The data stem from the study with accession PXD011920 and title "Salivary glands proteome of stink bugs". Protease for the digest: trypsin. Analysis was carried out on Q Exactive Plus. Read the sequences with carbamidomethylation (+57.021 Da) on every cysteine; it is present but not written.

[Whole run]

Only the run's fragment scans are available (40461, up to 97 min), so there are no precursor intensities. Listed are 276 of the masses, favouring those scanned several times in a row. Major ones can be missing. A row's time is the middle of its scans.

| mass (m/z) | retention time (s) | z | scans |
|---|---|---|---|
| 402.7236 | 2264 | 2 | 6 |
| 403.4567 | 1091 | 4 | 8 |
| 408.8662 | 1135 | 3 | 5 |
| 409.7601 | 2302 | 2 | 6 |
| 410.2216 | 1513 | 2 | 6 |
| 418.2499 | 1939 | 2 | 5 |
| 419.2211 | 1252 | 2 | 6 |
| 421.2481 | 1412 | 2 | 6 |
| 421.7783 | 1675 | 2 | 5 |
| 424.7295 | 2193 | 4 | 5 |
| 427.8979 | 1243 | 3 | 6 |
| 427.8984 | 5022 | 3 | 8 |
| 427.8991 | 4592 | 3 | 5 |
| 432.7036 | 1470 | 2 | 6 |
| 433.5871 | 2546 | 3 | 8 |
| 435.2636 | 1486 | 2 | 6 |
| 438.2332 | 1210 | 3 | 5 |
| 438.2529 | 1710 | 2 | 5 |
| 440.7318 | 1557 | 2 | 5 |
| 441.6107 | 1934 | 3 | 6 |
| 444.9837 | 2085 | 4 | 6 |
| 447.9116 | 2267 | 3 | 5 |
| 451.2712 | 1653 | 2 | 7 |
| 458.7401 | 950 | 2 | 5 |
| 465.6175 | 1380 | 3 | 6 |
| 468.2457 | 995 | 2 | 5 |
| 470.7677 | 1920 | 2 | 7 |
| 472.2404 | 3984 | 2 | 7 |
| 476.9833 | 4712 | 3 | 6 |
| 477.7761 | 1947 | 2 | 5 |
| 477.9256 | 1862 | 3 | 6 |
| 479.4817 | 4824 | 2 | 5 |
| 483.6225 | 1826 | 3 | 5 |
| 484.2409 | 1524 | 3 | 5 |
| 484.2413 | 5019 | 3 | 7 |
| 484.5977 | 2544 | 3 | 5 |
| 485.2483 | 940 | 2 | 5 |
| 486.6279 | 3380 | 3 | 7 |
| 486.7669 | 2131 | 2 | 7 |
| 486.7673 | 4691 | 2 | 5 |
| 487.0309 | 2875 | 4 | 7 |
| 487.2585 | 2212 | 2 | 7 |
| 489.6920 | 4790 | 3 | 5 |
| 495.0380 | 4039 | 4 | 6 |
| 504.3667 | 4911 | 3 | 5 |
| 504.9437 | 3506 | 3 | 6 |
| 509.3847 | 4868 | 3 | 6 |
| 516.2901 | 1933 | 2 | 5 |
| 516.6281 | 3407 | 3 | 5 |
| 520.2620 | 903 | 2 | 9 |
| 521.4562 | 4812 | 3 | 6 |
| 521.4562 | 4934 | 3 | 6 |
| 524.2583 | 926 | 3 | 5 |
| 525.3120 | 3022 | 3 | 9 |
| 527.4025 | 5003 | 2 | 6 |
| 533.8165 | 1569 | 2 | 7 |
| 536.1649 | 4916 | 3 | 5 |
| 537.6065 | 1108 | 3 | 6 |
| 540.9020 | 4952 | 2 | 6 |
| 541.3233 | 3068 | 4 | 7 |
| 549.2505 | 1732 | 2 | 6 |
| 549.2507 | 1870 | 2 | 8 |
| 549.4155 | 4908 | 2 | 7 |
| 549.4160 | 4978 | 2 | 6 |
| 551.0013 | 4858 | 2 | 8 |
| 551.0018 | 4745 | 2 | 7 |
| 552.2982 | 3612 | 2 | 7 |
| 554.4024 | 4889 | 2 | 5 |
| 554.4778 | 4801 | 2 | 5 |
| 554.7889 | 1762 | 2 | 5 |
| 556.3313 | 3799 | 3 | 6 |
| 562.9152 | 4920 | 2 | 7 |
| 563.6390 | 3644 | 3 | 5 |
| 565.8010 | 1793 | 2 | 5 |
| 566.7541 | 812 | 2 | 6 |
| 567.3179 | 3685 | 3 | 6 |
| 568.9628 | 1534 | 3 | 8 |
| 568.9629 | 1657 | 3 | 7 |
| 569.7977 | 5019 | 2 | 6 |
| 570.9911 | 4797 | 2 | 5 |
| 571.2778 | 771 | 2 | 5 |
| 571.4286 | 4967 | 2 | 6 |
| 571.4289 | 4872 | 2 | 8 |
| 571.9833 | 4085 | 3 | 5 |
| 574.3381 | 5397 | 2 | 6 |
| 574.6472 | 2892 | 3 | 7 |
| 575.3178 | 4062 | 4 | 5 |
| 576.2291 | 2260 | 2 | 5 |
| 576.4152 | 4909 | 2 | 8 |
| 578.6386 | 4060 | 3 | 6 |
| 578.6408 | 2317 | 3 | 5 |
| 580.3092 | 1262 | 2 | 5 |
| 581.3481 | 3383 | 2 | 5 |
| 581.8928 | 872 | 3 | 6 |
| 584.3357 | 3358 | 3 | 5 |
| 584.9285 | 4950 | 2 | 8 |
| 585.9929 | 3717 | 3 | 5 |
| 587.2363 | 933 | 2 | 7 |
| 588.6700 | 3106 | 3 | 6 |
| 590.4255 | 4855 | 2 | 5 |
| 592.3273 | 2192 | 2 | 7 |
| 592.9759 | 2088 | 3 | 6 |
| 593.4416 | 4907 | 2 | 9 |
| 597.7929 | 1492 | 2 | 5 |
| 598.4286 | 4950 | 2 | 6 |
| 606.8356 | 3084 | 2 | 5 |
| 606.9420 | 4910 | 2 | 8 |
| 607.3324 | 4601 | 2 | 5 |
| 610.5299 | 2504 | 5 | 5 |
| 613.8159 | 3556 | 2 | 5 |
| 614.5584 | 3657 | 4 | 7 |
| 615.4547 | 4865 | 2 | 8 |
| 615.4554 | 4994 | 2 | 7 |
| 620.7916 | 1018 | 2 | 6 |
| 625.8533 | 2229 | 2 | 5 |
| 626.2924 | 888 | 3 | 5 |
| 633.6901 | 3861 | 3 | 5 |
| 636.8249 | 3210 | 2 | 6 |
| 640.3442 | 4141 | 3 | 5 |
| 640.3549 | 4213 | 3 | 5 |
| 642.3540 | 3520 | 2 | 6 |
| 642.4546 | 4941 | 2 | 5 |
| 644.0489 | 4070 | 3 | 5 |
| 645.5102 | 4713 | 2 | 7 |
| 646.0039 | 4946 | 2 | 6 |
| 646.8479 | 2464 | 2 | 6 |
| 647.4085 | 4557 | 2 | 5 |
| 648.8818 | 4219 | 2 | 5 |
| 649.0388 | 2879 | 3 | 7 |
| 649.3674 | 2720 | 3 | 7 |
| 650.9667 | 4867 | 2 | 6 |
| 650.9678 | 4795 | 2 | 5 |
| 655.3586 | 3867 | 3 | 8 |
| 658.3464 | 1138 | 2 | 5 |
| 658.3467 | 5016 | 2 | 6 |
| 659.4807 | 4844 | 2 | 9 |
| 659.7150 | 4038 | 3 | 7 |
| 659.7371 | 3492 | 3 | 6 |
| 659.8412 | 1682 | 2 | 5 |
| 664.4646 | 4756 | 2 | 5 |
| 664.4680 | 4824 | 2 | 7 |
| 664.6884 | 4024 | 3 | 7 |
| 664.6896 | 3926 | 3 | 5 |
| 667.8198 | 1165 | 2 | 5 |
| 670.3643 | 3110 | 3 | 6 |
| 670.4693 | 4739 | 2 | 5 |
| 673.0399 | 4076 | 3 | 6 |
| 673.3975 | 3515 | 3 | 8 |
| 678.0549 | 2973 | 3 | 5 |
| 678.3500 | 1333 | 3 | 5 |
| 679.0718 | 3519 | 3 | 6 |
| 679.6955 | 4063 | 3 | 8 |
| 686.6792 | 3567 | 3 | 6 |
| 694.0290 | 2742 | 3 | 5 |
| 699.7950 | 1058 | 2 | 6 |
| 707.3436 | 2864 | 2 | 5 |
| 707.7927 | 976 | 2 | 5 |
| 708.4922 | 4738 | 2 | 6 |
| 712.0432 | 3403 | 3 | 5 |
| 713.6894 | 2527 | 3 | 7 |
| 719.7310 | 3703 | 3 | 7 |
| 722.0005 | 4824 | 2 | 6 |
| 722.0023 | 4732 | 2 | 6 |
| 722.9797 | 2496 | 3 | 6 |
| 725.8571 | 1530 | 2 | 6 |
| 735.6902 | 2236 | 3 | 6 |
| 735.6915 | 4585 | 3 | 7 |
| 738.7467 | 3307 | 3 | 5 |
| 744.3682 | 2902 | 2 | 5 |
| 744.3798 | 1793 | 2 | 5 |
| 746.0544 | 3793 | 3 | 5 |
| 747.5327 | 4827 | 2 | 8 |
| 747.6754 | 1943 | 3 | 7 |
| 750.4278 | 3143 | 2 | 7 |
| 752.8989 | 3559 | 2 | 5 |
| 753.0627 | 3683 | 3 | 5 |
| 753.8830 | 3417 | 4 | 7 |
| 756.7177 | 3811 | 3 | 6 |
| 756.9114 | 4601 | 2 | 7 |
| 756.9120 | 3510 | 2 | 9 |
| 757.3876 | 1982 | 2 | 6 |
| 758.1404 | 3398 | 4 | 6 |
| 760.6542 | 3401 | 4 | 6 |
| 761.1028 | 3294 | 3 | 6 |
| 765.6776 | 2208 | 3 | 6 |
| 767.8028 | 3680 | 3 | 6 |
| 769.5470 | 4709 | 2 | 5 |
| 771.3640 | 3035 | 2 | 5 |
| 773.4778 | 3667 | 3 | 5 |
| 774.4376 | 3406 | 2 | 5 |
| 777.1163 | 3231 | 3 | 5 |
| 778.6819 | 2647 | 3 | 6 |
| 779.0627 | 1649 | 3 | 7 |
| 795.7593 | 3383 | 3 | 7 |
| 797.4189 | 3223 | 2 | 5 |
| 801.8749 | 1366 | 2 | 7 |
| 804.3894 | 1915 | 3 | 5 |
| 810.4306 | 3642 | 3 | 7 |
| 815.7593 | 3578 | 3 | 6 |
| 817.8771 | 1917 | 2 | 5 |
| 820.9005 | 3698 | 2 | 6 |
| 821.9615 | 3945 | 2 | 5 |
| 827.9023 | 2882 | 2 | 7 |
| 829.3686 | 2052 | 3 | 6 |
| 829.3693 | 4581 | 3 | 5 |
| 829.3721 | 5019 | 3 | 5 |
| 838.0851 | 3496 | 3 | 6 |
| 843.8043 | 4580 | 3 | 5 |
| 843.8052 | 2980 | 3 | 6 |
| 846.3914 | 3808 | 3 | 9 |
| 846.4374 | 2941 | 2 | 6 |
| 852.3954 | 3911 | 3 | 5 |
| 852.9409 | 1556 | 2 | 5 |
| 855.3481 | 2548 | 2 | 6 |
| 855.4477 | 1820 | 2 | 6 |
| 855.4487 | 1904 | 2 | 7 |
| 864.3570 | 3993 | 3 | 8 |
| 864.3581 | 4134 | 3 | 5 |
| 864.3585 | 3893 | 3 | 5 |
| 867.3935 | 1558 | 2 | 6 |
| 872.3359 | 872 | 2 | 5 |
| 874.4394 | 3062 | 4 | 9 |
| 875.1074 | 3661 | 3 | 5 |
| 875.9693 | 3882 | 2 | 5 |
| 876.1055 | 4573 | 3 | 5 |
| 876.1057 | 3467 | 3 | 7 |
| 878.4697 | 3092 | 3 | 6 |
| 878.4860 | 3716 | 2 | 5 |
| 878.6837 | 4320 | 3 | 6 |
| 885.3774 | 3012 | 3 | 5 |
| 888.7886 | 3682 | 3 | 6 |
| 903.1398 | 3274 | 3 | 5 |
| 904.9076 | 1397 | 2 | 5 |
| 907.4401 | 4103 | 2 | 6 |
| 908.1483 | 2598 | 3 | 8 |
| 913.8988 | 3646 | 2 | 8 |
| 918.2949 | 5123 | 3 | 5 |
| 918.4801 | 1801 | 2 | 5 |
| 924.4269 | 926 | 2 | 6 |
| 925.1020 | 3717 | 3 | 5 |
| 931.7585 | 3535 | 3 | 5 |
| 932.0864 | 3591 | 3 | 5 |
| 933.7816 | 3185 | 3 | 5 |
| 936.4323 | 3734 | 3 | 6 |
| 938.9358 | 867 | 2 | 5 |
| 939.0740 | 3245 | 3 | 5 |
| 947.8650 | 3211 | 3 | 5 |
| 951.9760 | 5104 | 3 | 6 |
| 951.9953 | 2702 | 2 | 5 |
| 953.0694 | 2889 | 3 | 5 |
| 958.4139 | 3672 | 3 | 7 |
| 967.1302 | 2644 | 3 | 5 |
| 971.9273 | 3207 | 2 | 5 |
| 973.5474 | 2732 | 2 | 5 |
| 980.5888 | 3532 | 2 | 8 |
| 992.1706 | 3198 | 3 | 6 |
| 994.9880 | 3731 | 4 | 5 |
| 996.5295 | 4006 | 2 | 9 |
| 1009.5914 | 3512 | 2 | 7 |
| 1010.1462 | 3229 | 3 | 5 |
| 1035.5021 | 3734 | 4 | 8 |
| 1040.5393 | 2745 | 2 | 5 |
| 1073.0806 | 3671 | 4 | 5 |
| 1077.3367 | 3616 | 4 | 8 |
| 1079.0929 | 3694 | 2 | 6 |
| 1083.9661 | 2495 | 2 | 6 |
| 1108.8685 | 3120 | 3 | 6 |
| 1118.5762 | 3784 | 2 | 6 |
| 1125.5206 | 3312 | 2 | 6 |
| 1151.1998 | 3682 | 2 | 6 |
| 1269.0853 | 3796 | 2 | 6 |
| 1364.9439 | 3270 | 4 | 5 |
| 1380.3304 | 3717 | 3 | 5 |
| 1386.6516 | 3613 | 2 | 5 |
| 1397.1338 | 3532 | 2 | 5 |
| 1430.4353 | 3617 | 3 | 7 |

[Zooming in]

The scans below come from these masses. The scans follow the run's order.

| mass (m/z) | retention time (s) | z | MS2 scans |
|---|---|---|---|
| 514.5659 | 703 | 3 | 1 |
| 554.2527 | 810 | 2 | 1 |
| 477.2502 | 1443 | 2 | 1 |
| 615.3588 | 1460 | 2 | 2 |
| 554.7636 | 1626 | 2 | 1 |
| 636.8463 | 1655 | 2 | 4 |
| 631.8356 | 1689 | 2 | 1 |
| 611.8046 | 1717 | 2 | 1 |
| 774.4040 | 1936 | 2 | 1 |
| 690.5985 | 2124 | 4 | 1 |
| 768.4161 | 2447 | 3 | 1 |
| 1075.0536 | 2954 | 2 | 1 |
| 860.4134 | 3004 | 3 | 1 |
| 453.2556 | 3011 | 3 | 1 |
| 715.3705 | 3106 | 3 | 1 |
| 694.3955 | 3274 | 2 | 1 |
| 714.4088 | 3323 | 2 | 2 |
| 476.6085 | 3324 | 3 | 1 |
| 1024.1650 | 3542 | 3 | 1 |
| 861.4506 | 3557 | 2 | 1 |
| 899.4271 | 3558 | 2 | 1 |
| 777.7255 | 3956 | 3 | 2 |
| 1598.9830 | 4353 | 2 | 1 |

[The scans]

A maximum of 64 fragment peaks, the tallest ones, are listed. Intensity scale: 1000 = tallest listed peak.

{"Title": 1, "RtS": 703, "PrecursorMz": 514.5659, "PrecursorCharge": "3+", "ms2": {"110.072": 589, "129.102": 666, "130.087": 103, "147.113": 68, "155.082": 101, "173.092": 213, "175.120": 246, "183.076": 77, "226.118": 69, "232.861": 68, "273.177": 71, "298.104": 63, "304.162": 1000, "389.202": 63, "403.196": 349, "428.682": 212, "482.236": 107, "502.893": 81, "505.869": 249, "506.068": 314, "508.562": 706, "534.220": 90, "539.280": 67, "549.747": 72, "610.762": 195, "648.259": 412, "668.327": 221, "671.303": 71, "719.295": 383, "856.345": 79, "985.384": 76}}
Identified fragments: 175.120 y1 | 304.162 y2 | 534.220 y4 | 648.259 y5 | 719.295 y6 | 856.345 y7 | 428.682 y7(2+) | 985.384 y8 | 549.747 y9(2+) | 671.303 y11(2+) | 183.076 b2-H2O | 298.104 b3-H2O | 539.280 b5-H2O | 668.327 b6-H2O | 403.196 b7-H2O(2+) | 610.762 b11-H2O(2+) | 173.092 a2 | 508.562 parent-H2O(3+) | 110.072 immonium H
What it could be:
1. EADKLEHANDDER (confidence 0.99)

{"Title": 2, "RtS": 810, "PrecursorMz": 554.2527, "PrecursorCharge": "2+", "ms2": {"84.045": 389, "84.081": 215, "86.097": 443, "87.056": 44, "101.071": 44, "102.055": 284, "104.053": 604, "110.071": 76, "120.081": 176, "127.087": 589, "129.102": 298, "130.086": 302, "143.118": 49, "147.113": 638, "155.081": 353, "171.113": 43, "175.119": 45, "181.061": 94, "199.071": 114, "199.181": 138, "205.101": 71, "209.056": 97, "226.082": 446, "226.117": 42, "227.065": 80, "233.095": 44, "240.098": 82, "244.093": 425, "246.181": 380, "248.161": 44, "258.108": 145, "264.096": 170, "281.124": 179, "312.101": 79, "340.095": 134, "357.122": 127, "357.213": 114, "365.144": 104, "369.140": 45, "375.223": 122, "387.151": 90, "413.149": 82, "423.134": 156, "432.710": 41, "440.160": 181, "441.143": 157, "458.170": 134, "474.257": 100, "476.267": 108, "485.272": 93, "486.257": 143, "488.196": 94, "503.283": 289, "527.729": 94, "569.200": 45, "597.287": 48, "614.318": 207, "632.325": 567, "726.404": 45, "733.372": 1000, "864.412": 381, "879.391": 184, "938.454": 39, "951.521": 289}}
Identified fragments: 147.113 y1 | 246.181 y2 | 375.223 y3 | 503.283 y4 | 632.325 y5 | 733.372 y6 | 864.412 y7 | 432.710 y7(2+) | 244.093 b2 | 129.102 y1-H2O | 130.086 y1-NH3 | 357.213 y3-H2O | 485.272 y4-H2O | 486.257 y4-NH3 | 614.318 y5-H2O | 226.082 b2-H2O | 227.065 b2-NH3 | 357.122 b3-H2O | 458.170 b4-H2O | 102.055 a1 | 205.101 int MT-CO | 233.095 int MT | 240.098 int EQ-H2O | 258.108 int EQ | 369.140 int EQE-H2O | 387.151 int EQE | 488.196 int TEQE | 84.045 immonium E-H2O | 84.081 immonium K-NH3 | 87.056 immonium N | 101.071 immonium Q | 104.053 immonium M
What it could be:
1. ENMTEQEVK (confidence 0.99)

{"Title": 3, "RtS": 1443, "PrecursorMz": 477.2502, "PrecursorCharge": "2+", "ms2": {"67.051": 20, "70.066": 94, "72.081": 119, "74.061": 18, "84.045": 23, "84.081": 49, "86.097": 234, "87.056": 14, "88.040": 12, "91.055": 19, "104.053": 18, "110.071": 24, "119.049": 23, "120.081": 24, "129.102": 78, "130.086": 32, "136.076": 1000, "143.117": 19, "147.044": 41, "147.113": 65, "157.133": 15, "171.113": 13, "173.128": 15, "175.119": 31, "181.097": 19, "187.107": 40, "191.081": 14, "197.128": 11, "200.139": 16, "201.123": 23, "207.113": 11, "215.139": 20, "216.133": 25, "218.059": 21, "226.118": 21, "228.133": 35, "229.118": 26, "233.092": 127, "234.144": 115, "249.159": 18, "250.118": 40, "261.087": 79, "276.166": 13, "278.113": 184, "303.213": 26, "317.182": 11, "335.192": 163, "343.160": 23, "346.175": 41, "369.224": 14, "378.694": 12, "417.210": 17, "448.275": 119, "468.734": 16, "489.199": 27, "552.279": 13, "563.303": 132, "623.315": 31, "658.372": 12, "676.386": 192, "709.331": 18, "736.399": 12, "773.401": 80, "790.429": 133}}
Identified fragments: 147.113 y1 | 234.144 y2 | 335.192 y3 | 448.275 y4 | 563.303 y5 | 676.386 y6 | 790.429 y7 | 278.113 b2 | 129.102 y1-H2O | 130.086 y1-NH3 | 216.133 y2-H2O | 317.182 y3-H2O | 658.372 y6-H2O | 773.401 y7-NH3 | 261.087 b2-NH3 | 489.199 b4-NH3 | 250.118 a2 | 468.734 parent-NH3(2+) | 197.128 int IT-H2O | 200.139 int NL-CO | 201.123 int LD-CO | 215.139 int IT | 228.133 int NL | 229.118 int LD | 343.160 int NLD | 74.061 immonium T | 84.081 immonium K-NH3 | 86.097 immonium L/I | 87.056 immonium N | 88.040 immonium D | 136.076 immonium Y
What it could be:
1. YNLDITSK (confidence 0.99)

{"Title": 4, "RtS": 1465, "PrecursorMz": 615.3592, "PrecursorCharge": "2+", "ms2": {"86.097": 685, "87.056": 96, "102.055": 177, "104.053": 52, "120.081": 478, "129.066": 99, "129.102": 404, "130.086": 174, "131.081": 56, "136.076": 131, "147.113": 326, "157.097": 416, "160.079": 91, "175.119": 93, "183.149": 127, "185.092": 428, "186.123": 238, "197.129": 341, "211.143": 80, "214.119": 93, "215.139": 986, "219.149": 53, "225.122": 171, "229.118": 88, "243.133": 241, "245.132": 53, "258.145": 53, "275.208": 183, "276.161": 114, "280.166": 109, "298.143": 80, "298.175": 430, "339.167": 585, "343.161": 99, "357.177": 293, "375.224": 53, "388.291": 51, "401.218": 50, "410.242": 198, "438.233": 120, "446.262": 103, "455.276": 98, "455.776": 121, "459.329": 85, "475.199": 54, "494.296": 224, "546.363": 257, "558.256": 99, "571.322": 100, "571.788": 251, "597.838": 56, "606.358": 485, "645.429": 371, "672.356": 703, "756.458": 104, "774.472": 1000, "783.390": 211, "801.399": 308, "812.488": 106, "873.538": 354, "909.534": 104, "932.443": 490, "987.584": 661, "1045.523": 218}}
Identified fragments: none
What it could be: no confident match
Part of the spectrum fits: SPLMEPEAVEK [z=2] - 147.113 y1 | 185.092 b2 | 298.175 b3 | 375.224 y3 | 446.262 y4 | 558.256 b5 | 672.356 y6 | 801.399 y7 | 932.443 y8 | 1045.523 y9

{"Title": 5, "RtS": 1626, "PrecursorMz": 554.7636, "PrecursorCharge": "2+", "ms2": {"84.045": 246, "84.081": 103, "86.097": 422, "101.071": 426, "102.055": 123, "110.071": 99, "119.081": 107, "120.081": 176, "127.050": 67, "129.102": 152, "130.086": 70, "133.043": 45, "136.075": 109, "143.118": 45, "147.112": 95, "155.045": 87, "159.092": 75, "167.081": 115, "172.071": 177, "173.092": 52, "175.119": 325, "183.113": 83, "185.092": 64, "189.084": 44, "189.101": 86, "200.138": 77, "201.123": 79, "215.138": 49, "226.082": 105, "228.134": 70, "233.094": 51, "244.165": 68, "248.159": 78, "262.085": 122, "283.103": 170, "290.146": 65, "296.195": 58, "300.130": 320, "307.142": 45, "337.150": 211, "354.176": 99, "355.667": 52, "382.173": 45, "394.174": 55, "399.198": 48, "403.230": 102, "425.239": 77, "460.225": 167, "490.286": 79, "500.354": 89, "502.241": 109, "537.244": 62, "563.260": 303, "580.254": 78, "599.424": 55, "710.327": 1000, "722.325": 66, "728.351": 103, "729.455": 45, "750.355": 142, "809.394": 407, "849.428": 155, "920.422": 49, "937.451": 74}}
Identified fragments: 175.119 y1 | 290.146 y2 | 403.230 y3 | 563.260 y4 | 710.327 y5 | 355.667 y5(2+) | 809.394 y6 | 937.451 y7 | 172.071 b2 | 300.130 b3 | 399.198 b4 | 920.422 y7-NH3 | 460.225 y7-H2O(2+) | 155.045 b2-NH3 | 283.103 b3-NH3 | 382.173 b4-NH3 | 200.138 int QV-CO | 228.134 int QV | 84.045 immonium Q-NH3 | 86.097 immonium L/I | 101.071 immonium Q | 120.081 immonium F | 133.043 immonium C(cam)
What it could be:
1. GNQVFCLDR (confidence 0.99)

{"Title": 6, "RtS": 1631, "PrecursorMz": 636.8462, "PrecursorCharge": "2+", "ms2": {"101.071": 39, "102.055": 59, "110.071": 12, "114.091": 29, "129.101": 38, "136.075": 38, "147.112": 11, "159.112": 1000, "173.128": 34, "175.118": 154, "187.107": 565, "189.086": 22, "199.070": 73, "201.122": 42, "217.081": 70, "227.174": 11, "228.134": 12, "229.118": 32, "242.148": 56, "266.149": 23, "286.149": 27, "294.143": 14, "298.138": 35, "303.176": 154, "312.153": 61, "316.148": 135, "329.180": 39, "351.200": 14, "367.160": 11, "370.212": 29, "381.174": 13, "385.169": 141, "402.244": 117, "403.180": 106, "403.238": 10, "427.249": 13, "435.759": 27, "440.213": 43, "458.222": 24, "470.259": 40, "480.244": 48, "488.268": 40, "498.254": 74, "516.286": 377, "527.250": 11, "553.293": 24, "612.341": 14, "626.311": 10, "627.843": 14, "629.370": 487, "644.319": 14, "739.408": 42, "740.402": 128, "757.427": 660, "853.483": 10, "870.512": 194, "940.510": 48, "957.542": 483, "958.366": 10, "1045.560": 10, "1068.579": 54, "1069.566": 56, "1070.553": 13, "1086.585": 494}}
Identified fragments: 175.118 y1 | 303.176 y2 | 402.244 y3 | 516.286 y4 | 629.370 y5 | 757.427 y6 | 870.512 y7 | 435.759 y7(2+) | 957.542 y8 | 1086.585 y9 | 187.107 b2 | 316.148 b3 | 403.180 b4 | 644.319 b6 | 286.149 y2-NH3 | 612.341 y5-NH3 | 740.402 y6-NH3 | 853.483 y7-NH3 | 427.249 y7-NH3(2+) | 940.510 y8-NH3 | 1068.579 y9-H2O | 1069.566 y9-NH3 | 298.138 b3-H2O | 385.169 b4-H2O | 498.254 b5-H2O | 626.311 b6-H2O | 159.112 a2 | 627.843 parent-H2O(2+) | 173.128 int SL-CO | 189.086 int ES-CO | 199.070 int ES-H2O | 201.122 int SL | 217.081 int ES | 228.134 int LN | 229.118 int VE | 242.148 int LQ | 329.180 int SLQ | 458.222 int ESLQ | 101.071 immonium Q | 102.055 immonium E
What it could be:
1. SVESLQLNVQR (confidence 0.90)
2. SVESLQINVQR (confidence 0.05)

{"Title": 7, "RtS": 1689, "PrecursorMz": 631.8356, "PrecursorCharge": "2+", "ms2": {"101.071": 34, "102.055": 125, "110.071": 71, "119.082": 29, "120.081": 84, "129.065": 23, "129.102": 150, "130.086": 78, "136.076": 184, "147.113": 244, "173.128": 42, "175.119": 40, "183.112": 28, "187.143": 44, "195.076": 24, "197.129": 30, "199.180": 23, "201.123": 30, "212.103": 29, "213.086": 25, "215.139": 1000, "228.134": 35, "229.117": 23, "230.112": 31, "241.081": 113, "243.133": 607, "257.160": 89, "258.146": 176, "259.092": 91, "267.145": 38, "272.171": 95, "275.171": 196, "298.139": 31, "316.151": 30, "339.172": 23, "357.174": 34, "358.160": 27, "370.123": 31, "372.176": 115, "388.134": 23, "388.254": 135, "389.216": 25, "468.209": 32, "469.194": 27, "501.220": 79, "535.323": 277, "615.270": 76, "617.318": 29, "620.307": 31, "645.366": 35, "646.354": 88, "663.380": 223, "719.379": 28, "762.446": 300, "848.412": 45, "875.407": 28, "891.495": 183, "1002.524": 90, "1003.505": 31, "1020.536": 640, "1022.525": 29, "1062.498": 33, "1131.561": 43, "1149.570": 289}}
Identified fragments: 147.113 y1 | 275.171 y2 | 388.254 y3 | 535.323 y4 | 663.380 y5 | 762.446 y6 | 891.495 y7 | 1020.536 y8 | 1149.570 y9 | 243.133 b2 | 372.176 b3 | 501.220 b4 | 875.407 b7 | 129.102 y1-H2O | 130.086 y1-NH3 | 257.160 y2-H2O | 258.146 y2-NH3 | 646.354 y5-NH3 | 1002.524 y8-H2O | 1003.505 y8-NH3 | 1131.561 y9-H2O | 215.139 a2 | 201.123 int EV-CO | 228.134 int VQ | 229.117 int EV | 241.081 int EE-H2O | 259.092 int EE | 357.174 int EVQ | 358.160 int EEV | 370.123 int EEE-H2O | 388.134 int EEE | 389.216 int QFI | 101.071 immonium Q | 102.055 immonium E | 120.081 immonium F
What it could be:
1. IEEEVQFIQK (confidence 0.99)

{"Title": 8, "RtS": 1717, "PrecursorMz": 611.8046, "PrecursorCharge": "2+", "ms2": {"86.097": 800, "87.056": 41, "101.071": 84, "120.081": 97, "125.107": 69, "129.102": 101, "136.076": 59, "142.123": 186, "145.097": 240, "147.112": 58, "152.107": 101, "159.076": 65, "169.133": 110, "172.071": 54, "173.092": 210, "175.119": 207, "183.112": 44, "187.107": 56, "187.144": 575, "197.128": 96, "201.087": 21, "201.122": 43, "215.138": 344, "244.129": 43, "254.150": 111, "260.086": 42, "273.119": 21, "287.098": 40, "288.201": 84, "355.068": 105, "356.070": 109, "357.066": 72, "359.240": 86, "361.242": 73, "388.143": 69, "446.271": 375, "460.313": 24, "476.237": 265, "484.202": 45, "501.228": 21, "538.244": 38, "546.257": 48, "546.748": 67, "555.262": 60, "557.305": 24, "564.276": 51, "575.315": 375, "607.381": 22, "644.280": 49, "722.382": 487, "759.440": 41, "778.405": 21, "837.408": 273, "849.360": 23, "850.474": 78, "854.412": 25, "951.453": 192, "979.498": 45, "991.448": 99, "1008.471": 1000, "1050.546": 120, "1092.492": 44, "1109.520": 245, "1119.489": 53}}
Identified fragments: 175.119 y1 | 288.201 y2 | 359.240 y3 | 446.271 y4 | 575.315 y5 | 722.382 y6 | 837.408 y7 | 951.453 y8 | 1008.471 y9 | 1109.520 y10 | 555.262 y10(2+) | 215.138 b2 | 501.228 b5 | 557.305 y5-H2O | 991.448 y9-NH3 | 1092.492 y10-NH3 | 546.257 y10-H2O(2+) | 546.748 y10-NH3(2+) | 197.128 b2-H2O | 254.150 b3-H2O | 484.202 b5-NH3 | 187.144 a2 | 159.076 int TG | 172.071 int GN | 273.119 int TGN | 287.098 int GND | 388.143 int TGND | 86.097 immonium L/I | 87.056 immonium N | 120.081 immonium F
What it could be:
1. LTGNDFESAIR (confidence 0.99)
Further peaks fit a co-eluting peptide: TAAENEFVTLK [z=2] - 147.112 y1 | 173.092 b2 | 244.129 b3 | 361.242 y3 | 460.313 y4 | 607.381 y5 | 1050.546 y9

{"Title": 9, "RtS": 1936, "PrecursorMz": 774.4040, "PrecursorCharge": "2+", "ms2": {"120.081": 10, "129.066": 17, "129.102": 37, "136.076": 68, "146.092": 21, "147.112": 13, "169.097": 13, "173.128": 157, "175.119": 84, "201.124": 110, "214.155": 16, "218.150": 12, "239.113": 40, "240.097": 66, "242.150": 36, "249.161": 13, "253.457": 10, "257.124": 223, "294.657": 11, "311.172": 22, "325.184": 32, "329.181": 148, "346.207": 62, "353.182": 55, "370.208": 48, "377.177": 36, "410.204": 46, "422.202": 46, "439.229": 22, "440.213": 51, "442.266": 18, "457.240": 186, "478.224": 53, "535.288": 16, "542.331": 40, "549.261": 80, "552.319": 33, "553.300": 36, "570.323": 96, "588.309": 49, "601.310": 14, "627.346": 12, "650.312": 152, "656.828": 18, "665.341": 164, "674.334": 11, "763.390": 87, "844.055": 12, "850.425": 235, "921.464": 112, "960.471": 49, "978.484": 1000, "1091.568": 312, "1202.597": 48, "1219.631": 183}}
Identified fragments: 175.119 y1 | 377.177 y3 | 478.224 y4 | 549.261 y5 | 650.312 y6 | 763.390 y7 | 850.425 y8 | 921.464 y9 | 978.484 y10 | 1091.568 y11 | 1219.631 y12 | 201.124 b2 | 329.181 b3 | 457.240 b4 | 570.323 b5 | 627.346 b6 | 960.471 y10-H2O | 1202.597 y12-NH3 | 601.310 y12-H2O(2+) | 665.341 y13-H2O(2+) | 311.172 b3-H2O | 439.229 b4-H2O | 440.213 b4-NH3 | 552.319 b5-H2O | 553.300 b5-NH3 | 173.128 a2 | 542.331 a5 | 129.066 int GA | 214.155 int LQ-CO | 242.150 int LQ | 257.124 int QQ | 370.208 int LQQ
What it could be:
1. SLQQIGASLTATSDR (confidence 0.99)

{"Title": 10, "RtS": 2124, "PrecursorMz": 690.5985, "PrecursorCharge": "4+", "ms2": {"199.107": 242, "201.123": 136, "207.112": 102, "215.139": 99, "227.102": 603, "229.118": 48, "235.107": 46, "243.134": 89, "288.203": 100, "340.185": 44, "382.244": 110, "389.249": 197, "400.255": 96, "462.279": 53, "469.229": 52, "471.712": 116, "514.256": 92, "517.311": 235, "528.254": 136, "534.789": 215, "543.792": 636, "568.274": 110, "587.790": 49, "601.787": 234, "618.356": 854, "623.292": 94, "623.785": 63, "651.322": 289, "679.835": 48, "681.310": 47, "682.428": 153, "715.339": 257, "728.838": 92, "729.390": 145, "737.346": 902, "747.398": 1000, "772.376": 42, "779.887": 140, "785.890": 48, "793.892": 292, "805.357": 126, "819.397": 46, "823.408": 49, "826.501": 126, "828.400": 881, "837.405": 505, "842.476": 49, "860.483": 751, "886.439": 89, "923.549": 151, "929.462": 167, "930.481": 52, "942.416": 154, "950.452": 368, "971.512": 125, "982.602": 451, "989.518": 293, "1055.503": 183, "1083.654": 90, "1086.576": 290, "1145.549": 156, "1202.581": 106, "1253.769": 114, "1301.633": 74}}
Identified fragments: 288.203 y2 | 389.249 y3 | 517.311 y4 | 618.356 y5 | 747.398 y6 | 860.483 y7 | 989.518 y8 | 1086.576 y9 | 543.792 y9(2+) | 229.118 b2 | 805.357 b7 | 942.416 b8 | 471.712 b8(2+) | 1055.503 b9 | 528.254 b9(2+) | 601.787 b10(2+) | 1301.633 b11 | 651.322 b11(2+) | 679.835 b12(2+) | 737.346 b13(2+) | 793.892 b14(2+) | 837.405 b15(2+) | 950.452 b17(2+) | 729.390 y6-H2O | 842.476 y7-H2O | 971.512 y8-H2O | 534.789 y9-H2O(2+) | 728.838 b13-NH3(2+) | 828.400 b15-H2O(2+) | 201.123 a2 | 199.107 int PE-CO | 215.139 int TL | 227.102 int PE | 243.134 int EI | 340.185 int PEI | 469.229 int PEIE
What it could be:
1. LDTSNHHHIFVGDLSPEIETQTLR (confidence 0.99)

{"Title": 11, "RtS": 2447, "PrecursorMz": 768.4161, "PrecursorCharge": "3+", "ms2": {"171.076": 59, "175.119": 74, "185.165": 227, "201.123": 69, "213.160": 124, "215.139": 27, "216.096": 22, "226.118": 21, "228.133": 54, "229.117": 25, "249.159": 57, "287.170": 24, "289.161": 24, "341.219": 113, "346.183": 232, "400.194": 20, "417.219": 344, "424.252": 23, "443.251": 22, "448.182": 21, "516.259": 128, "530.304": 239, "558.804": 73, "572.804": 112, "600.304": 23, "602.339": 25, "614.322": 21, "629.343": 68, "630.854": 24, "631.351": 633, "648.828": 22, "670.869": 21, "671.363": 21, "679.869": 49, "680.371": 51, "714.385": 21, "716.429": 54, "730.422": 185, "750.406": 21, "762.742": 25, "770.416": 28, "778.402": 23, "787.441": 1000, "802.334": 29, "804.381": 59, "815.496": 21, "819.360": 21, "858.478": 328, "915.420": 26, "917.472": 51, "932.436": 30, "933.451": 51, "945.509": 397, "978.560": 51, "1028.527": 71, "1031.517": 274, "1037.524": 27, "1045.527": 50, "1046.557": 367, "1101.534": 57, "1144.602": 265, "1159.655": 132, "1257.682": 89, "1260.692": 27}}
Identified fragments: 175.119 y1 | 289.161 y2 | 346.183 y3 | 417.219 y4 | 530.304 y5 | 631.351 y6 | 730.422 y7 | 787.441 y8 | 858.478 y9 | 945.509 y10 | 1046.557 y11 | 213.160 b2 | 341.219 b3 | 1031.517 b9 | 516.259 b9(2+) | 1144.602 b10 | 572.804 b10(2+) | 1257.682 b11 | 629.343 b11(2+) | 679.869 b12(2+) | 400.194 y4-NH3 | 614.322 y6-NH3 | 1037.524 y20-NH3(2+) | 770.416 b7-H2O | 670.869 b12-H2O(2+) | 714.385 b13-H2O(2+) | 778.402 b15-H2O(2+) | 185.165 a2 | 762.742 parent-NH3(3+) | 201.123 int VT | 215.139 int LT | 216.096 int SAG | 228.133 int VQ | 229.117 int DI | 443.251 int DILT | 448.182 int QGFD | 680.371 b12(2+)+i
What it could be:
1. LVQGFDKQDILTSAGVTLAGNR (confidence 0.99)

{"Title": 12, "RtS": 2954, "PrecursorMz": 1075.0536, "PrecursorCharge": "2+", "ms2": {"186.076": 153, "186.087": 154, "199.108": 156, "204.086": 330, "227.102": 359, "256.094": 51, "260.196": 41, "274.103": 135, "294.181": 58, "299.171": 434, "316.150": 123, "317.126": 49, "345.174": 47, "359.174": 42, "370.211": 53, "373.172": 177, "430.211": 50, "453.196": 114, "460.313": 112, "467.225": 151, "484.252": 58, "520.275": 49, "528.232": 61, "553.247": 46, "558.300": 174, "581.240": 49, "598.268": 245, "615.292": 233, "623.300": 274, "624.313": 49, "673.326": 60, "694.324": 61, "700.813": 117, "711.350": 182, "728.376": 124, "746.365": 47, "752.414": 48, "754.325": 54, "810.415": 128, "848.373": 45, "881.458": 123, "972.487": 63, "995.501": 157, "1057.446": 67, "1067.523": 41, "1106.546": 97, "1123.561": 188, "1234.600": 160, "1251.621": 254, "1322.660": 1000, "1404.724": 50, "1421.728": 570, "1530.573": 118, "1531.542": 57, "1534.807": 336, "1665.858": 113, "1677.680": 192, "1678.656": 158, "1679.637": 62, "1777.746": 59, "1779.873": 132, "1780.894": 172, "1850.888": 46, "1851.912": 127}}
Identified fragments: 260.196 y2 | 460.313 y4 | 752.414 y6 | 881.458 y7 | 995.501 y8 | 1123.561 y9 | 1251.621 y10 | 1322.660 y11 | 1421.728 y12 | 1534.807 y13 | 1665.858 y14 | 186.087 b2 | 299.171 b3 | 370.211 b4 | 484.252 b5 | 615.292 b6 | 728.376 b7 | 1106.546 y9-NH3 | 1234.600 y10-NH3 | 467.225 b5-NH3 | 598.268 b6-NH3 | 711.350 b7-NH3 | 810.415 b8-NH3 | 317.126 int ANM | 359.174 int NML | 430.211 int LANM
What it could be:
1. NALANMLVAQQNEEYSLIK (confidence 0.99)

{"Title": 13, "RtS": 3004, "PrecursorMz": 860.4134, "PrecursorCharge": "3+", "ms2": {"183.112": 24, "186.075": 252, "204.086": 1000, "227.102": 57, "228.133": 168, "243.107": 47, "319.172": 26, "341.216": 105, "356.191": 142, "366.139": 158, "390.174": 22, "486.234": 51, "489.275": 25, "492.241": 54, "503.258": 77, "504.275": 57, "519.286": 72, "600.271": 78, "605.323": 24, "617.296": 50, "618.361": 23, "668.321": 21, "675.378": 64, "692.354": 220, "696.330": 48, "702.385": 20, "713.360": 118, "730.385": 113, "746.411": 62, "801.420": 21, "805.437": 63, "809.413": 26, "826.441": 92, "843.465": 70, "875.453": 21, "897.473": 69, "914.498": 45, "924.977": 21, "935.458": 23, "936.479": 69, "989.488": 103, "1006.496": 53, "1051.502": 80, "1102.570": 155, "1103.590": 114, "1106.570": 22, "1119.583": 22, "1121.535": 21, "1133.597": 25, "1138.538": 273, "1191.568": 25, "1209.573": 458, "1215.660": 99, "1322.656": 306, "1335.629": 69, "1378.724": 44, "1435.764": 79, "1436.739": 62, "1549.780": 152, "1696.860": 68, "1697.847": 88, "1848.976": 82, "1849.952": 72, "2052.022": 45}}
Identified fragments: 489.275 y4 | 935.458 y8 | 1006.496 y9 | 1119.583 y10 | 228.133 b2 | 356.191 b3 | 503.258 b4 | 617.296 b5 | 730.385 b6 | 843.465 b7 | 914.498 b8 | 486.234 b4-NH3 | 600.271 b5-NH3 | 713.360 b6-NH3 | 826.441 b7-NH3 | 897.473 b8-NH3 | 702.385 a6 | 186.075 HexNAc-H2O | 204.086 HexNAc | 366.139 HexHexNAc | 924.977 Y0(2+) | 2052.022 Y1 | 243.107 int NQ | 341.216 int NLL | 390.174 int NQF
What it could be:
1. LNQFNLLASDMISLN[Glycan:HexNAc2Hex2]R (confidence 0.90)

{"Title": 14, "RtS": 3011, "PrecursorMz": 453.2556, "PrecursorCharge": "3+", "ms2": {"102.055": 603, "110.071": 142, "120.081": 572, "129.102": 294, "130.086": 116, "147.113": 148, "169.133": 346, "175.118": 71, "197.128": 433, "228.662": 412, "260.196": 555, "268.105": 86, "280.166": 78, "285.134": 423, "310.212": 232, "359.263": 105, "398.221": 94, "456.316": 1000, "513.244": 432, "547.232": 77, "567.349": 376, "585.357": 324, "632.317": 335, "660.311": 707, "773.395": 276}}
Identified fragments: 147.113 y1 | 260.196 y2 | 359.263 y3 | 456.316 y4 | 228.662 y4(2+) | 585.357 y5 | 285.134 b2 | 398.221 b3 | 513.244 b4 | 660.311 b5 | 773.395 b6 | 129.102 y1-H2O | 130.086 y1-NH3 | 567.349 y5-H2O | 632.317 a5 | 169.133 int PV-CO | 197.128 int PV | 310.212 int PVL | 102.055 immonium E | 110.071 immonium H | 120.081 immonium F
What it could be:
1. FHLDFLEPVLK (confidence 0.99)

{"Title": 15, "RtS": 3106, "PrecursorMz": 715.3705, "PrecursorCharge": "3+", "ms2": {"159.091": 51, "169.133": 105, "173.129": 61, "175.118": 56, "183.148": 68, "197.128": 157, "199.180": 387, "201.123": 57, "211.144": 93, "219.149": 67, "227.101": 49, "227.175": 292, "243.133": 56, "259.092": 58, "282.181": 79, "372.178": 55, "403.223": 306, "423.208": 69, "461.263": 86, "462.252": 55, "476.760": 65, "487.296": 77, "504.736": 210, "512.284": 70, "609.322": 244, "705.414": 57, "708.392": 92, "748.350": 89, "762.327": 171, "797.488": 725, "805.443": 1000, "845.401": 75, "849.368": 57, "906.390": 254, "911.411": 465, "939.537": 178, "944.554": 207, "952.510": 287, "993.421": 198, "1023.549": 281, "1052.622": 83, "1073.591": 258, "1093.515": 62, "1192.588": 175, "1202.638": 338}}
Identified fragments: 462.252 y4 | 609.322 y5 | 708.392 y6 | 805.443 y7 | 403.223 y7(2+) | 952.510 y8 | 476.760 y8(2+) | 1023.549 y9 | 512.284 y9(2+) | 748.350 b6 | 911.411 b7 | 504.736 b8(2+) | 1192.588 b10 | 219.149 a2 | 169.133 int PV-CO | 183.148 int PL-CO | 197.128 int PV | 211.144 int PL | 259.092 int EE | 282.181 int PLA
What it could be:
1. VFDKEEYPLAFPVFSVEK (confidence 0.99)

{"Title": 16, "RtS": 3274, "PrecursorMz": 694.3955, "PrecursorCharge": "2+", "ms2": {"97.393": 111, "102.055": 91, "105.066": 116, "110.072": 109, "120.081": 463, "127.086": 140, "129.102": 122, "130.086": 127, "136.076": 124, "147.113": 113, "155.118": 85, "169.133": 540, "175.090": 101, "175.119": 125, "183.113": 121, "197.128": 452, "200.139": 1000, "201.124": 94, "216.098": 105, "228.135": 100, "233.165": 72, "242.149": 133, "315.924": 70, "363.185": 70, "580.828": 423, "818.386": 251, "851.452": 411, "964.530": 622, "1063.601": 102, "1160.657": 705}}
Identified fragments: 147.113 y1 | 363.185 y3 | 851.452 y7 | 964.530 y8 | 1063.601 y9 | 1160.657 y10 | 580.828 y10(2+) | 228.135 b2 | 129.102 y1-H2O | 130.086 y1-NH3 | 200.139 a2 | 169.133 int PV-CO | 183.113 int IS-H2O | 197.128 int PV | 201.124 int IS | 102.055 immonium E | 120.081 immonium F
What it could be:
1. NLPVLFEVISEK (confidence 0.99)

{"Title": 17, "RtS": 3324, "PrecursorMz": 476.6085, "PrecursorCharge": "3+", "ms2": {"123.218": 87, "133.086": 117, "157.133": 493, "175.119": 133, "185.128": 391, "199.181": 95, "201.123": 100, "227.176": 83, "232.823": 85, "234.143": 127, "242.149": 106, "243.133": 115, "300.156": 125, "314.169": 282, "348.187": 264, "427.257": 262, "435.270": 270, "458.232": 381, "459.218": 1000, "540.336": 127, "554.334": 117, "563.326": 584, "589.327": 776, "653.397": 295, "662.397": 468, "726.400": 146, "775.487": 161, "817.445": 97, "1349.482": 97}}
Identified fragments: 234.143 y2 | 348.187 y3 | 589.327 y5 | 817.445 y7 | 185.128 b2 | 314.169 b3 | 427.257 b4 | 540.336 b5 | 726.400 b7 | 458.232 y4-H2O | 459.218 y4-NH3 | 157.133 a2 | 199.181 int IL-CO | 227.176 int IL | 242.149 int LQ | 243.133 int LE | 300.156 int LAD
What it could be:
1. ALEILADILQNSK (confidence 0.99)

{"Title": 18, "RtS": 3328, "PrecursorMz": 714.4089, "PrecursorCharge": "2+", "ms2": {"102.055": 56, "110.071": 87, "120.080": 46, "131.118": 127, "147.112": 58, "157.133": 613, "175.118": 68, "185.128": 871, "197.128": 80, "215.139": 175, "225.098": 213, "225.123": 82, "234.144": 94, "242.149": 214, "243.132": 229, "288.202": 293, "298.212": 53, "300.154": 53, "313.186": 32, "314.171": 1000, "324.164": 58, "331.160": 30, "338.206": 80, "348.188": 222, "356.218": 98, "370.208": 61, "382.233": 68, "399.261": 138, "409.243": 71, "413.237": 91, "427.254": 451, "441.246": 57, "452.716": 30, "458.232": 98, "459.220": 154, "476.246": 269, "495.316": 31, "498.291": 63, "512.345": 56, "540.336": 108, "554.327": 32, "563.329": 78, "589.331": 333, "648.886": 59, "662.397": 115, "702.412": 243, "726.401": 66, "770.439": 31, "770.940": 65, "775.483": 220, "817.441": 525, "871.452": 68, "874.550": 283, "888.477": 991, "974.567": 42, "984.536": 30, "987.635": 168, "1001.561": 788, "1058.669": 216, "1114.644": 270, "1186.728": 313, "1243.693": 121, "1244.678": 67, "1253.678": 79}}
The same neutral mass as scan 17, at another charge and at about the same time. The peaks in common include scan 17's b3, b4, b5, b7, y2, y3, y5 and y7.
Identified fragments: 147.112 y1 | 234.144 y2 | 348.188 y3 | 476.246 y4 | 589.331 y5 | 702.412 y6 | 817.441 y7 | 888.477 y8 | 1001.561 y9 | 1114.644 y10 | 1243.693 y11 | 185.128 b2 | 314.171 b3 | 427.254 b4 | 540.336 b5 | 726.401 b7 | 331.160 y3-NH3 | 458.232 y4-H2O | 459.220 y4-NH3 | 871.452 y8-NH3 | 984.536 y9-NH3 | 409.243 b4-H2O | 157.133 a2 | 399.261 a4 | 512.345 a5 | 215.139 int LE-CO | 225.123 int LE-H2O | 242.149 int LQ | 243.132 int LE | 298.212 int ILA | 300.154 int LAD | 338.206 int LEI-H2O | 356.218 int LEI | 413.237 int ILAD | 102.055 immonium E
What it could be:
1. ALEILADILQNSK (confidence 0.99)

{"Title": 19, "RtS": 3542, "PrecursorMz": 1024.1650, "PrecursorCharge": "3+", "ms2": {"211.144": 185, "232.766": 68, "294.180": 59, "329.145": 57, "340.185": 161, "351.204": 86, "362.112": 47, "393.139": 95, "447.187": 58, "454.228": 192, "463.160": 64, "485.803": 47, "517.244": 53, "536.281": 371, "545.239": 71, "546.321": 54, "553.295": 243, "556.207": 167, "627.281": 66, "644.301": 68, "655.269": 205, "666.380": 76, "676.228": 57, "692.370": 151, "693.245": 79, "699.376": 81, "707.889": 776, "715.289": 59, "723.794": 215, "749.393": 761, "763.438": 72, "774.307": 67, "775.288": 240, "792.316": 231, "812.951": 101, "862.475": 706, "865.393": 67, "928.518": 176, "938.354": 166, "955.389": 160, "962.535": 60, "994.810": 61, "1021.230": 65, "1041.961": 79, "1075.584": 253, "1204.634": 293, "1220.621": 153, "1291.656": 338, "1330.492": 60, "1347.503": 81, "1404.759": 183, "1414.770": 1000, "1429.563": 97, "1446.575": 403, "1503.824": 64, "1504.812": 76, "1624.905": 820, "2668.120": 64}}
Identified fragments: 294.180 y2 | 351.204 y3 | 536.281 y5 | 692.370 y7 | 749.393 y8 | 862.475 y9 | 1075.584 y11 | 1204.634 y12 | 1414.770 y14 | 707.889 y14(2+) | 1624.905 y16 | 812.951 y16(2+) | 362.112 b3 | 463.160 b4 | 693.245 b6 | 792.316 b7 | 955.389 b8 | 1347.503 b11 | 1446.575 b12 | 699.376 y14-NH3(2+) | 676.228 b6-NH3 | 774.307 b7-H2O | 775.288 b7-NH3 | 938.354 b8-NH3 | 1330.492 b11-NH3 | 1429.563 b12-NH3 | 211.144 int PI | 329.145 int DNV | 340.185 int PIE | 393.139 int YDN | 454.228 int PIEN | 553.295 int PIENV | 666.380 int PIENVL
What it could be:
1. CSNTTEVYYDNVPIPIENVLGGVGQGFK (confidence 0.99)
Further peaks fit a co-eluting peptide: DWSGVVIAYEPVWAIGTGK [z=2] - 546.321 y6 | 644.301 b6 | 928.518 y9 | 1220.621 y11 | 1291.656 y12 | 1503.824 y14

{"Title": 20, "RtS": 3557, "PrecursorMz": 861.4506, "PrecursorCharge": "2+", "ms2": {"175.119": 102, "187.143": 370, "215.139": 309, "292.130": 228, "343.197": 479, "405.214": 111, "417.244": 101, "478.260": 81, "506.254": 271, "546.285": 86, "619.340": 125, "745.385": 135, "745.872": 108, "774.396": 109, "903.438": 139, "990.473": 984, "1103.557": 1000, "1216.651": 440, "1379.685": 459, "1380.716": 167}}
Identified fragments: 175.119 y1 | 417.244 y3 | 546.285 y4 | 774.396 y6 | 903.438 y7 | 990.473 y8 | 1103.557 y9 | 1216.651 y10 | 1379.685 y11 | 215.139 b2 | 343.197 b3 | 506.254 b4 | 619.340 b5 | 745.385 y12-H2O(2+) | 745.872 y12-NH3(2+) | 187.143 a2 | 292.130 int QY | 405.214 int LQY
What it could be:
1. TLQYIISELDELER (confidence 0.99)

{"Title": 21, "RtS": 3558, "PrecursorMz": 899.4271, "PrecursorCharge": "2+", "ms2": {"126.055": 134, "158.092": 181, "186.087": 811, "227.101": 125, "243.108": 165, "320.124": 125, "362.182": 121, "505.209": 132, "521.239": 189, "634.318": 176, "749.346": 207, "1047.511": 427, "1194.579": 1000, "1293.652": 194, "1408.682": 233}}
Identified fragments: 521.239 y4 | 634.318 y5 | 749.346 y6 | 1047.511 y9 | 1194.579 y10 | 1293.652 y11 | 186.087 b2 | 243.108 b3 | 505.209 b5 | 158.092 a2 | 320.124 int GFD
What it could be:
1. NAGFDVFNALDLMENK (confidence 0.99)

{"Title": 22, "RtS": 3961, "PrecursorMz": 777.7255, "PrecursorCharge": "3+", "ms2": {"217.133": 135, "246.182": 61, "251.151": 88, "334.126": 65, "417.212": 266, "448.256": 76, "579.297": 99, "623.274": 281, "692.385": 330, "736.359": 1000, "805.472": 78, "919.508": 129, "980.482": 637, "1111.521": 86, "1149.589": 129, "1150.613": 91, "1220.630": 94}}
Identified fragments: 246.182 y2 | 448.256 y4 | 579.297 y5 | 692.385 y6 | 805.472 y7 | 919.508 y8 | 1149.589 y10 | 1220.630 y11 | 251.151 b2 | 623.274 b5 | 736.359 b6 | 417.212 b7(2+) | 980.482 b8 | 1111.521 b9 | 334.126 int MAM
What it could be:
1. HINEELPFMATENIIMAMVK (confidence 0.99)

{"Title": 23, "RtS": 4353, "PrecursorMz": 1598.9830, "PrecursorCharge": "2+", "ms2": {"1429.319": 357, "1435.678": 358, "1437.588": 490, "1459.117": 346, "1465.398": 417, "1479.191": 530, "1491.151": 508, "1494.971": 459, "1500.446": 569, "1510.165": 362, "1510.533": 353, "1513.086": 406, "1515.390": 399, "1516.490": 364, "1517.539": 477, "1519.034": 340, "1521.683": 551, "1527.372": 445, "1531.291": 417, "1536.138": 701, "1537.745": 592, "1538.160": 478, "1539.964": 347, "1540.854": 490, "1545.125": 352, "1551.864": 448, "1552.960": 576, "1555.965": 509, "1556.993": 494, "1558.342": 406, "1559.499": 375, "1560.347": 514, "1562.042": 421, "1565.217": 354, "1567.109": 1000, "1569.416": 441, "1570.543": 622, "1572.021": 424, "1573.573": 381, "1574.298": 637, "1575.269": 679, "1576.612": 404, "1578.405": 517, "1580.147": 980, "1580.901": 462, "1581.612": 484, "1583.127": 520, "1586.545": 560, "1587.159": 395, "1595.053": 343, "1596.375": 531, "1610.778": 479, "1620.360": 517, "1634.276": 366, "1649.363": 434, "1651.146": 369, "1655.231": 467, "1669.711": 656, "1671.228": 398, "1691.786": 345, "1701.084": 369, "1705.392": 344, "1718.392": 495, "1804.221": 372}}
Identified fragments: none
What it could be: unassigned

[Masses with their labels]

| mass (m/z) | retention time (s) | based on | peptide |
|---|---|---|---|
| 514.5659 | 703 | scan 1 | EADKLEHANDDER |
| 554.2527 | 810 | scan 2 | ENMTEQEVK |
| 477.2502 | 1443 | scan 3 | YNLDITSK |
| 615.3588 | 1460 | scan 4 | unknown |
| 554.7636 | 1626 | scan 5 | GNQVFCLDR |
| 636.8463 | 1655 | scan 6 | SVESLQLNVQR |
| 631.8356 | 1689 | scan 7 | IEEEVQFIQK |
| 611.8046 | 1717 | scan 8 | LTGNDFESAIR |
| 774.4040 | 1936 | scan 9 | SLQQIGASLTATSDR |
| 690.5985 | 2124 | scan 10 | LDTSNHHHIFVGDLSPEIETQTLR |
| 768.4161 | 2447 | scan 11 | LVQGFDKQDILTSAGVTLAGNR |
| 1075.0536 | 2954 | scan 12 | NALANMLVAQQNEEYSLIK |
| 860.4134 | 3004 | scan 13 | LNQFNLLASDMISLN[Glycan:HexNAc2Hex2]R |
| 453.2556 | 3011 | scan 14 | FHLDFLEPVLK |
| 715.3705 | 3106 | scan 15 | VFDKEEYPLAFPVFSVEK |
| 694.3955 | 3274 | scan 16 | NLPVLFEVISEK |
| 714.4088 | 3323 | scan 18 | ALEILADILQNSK |
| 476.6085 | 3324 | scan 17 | ALEILADILQNSK |
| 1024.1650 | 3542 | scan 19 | CSNTTEVYYDNVPIPIENVLGGVGQGFK |
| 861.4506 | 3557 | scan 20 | TLQYIISELDELER |
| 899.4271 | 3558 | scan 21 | NAGFDVFNALDLMENK |
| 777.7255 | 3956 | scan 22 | HINEELPFMATENIIMAMVK |
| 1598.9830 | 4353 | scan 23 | unknown |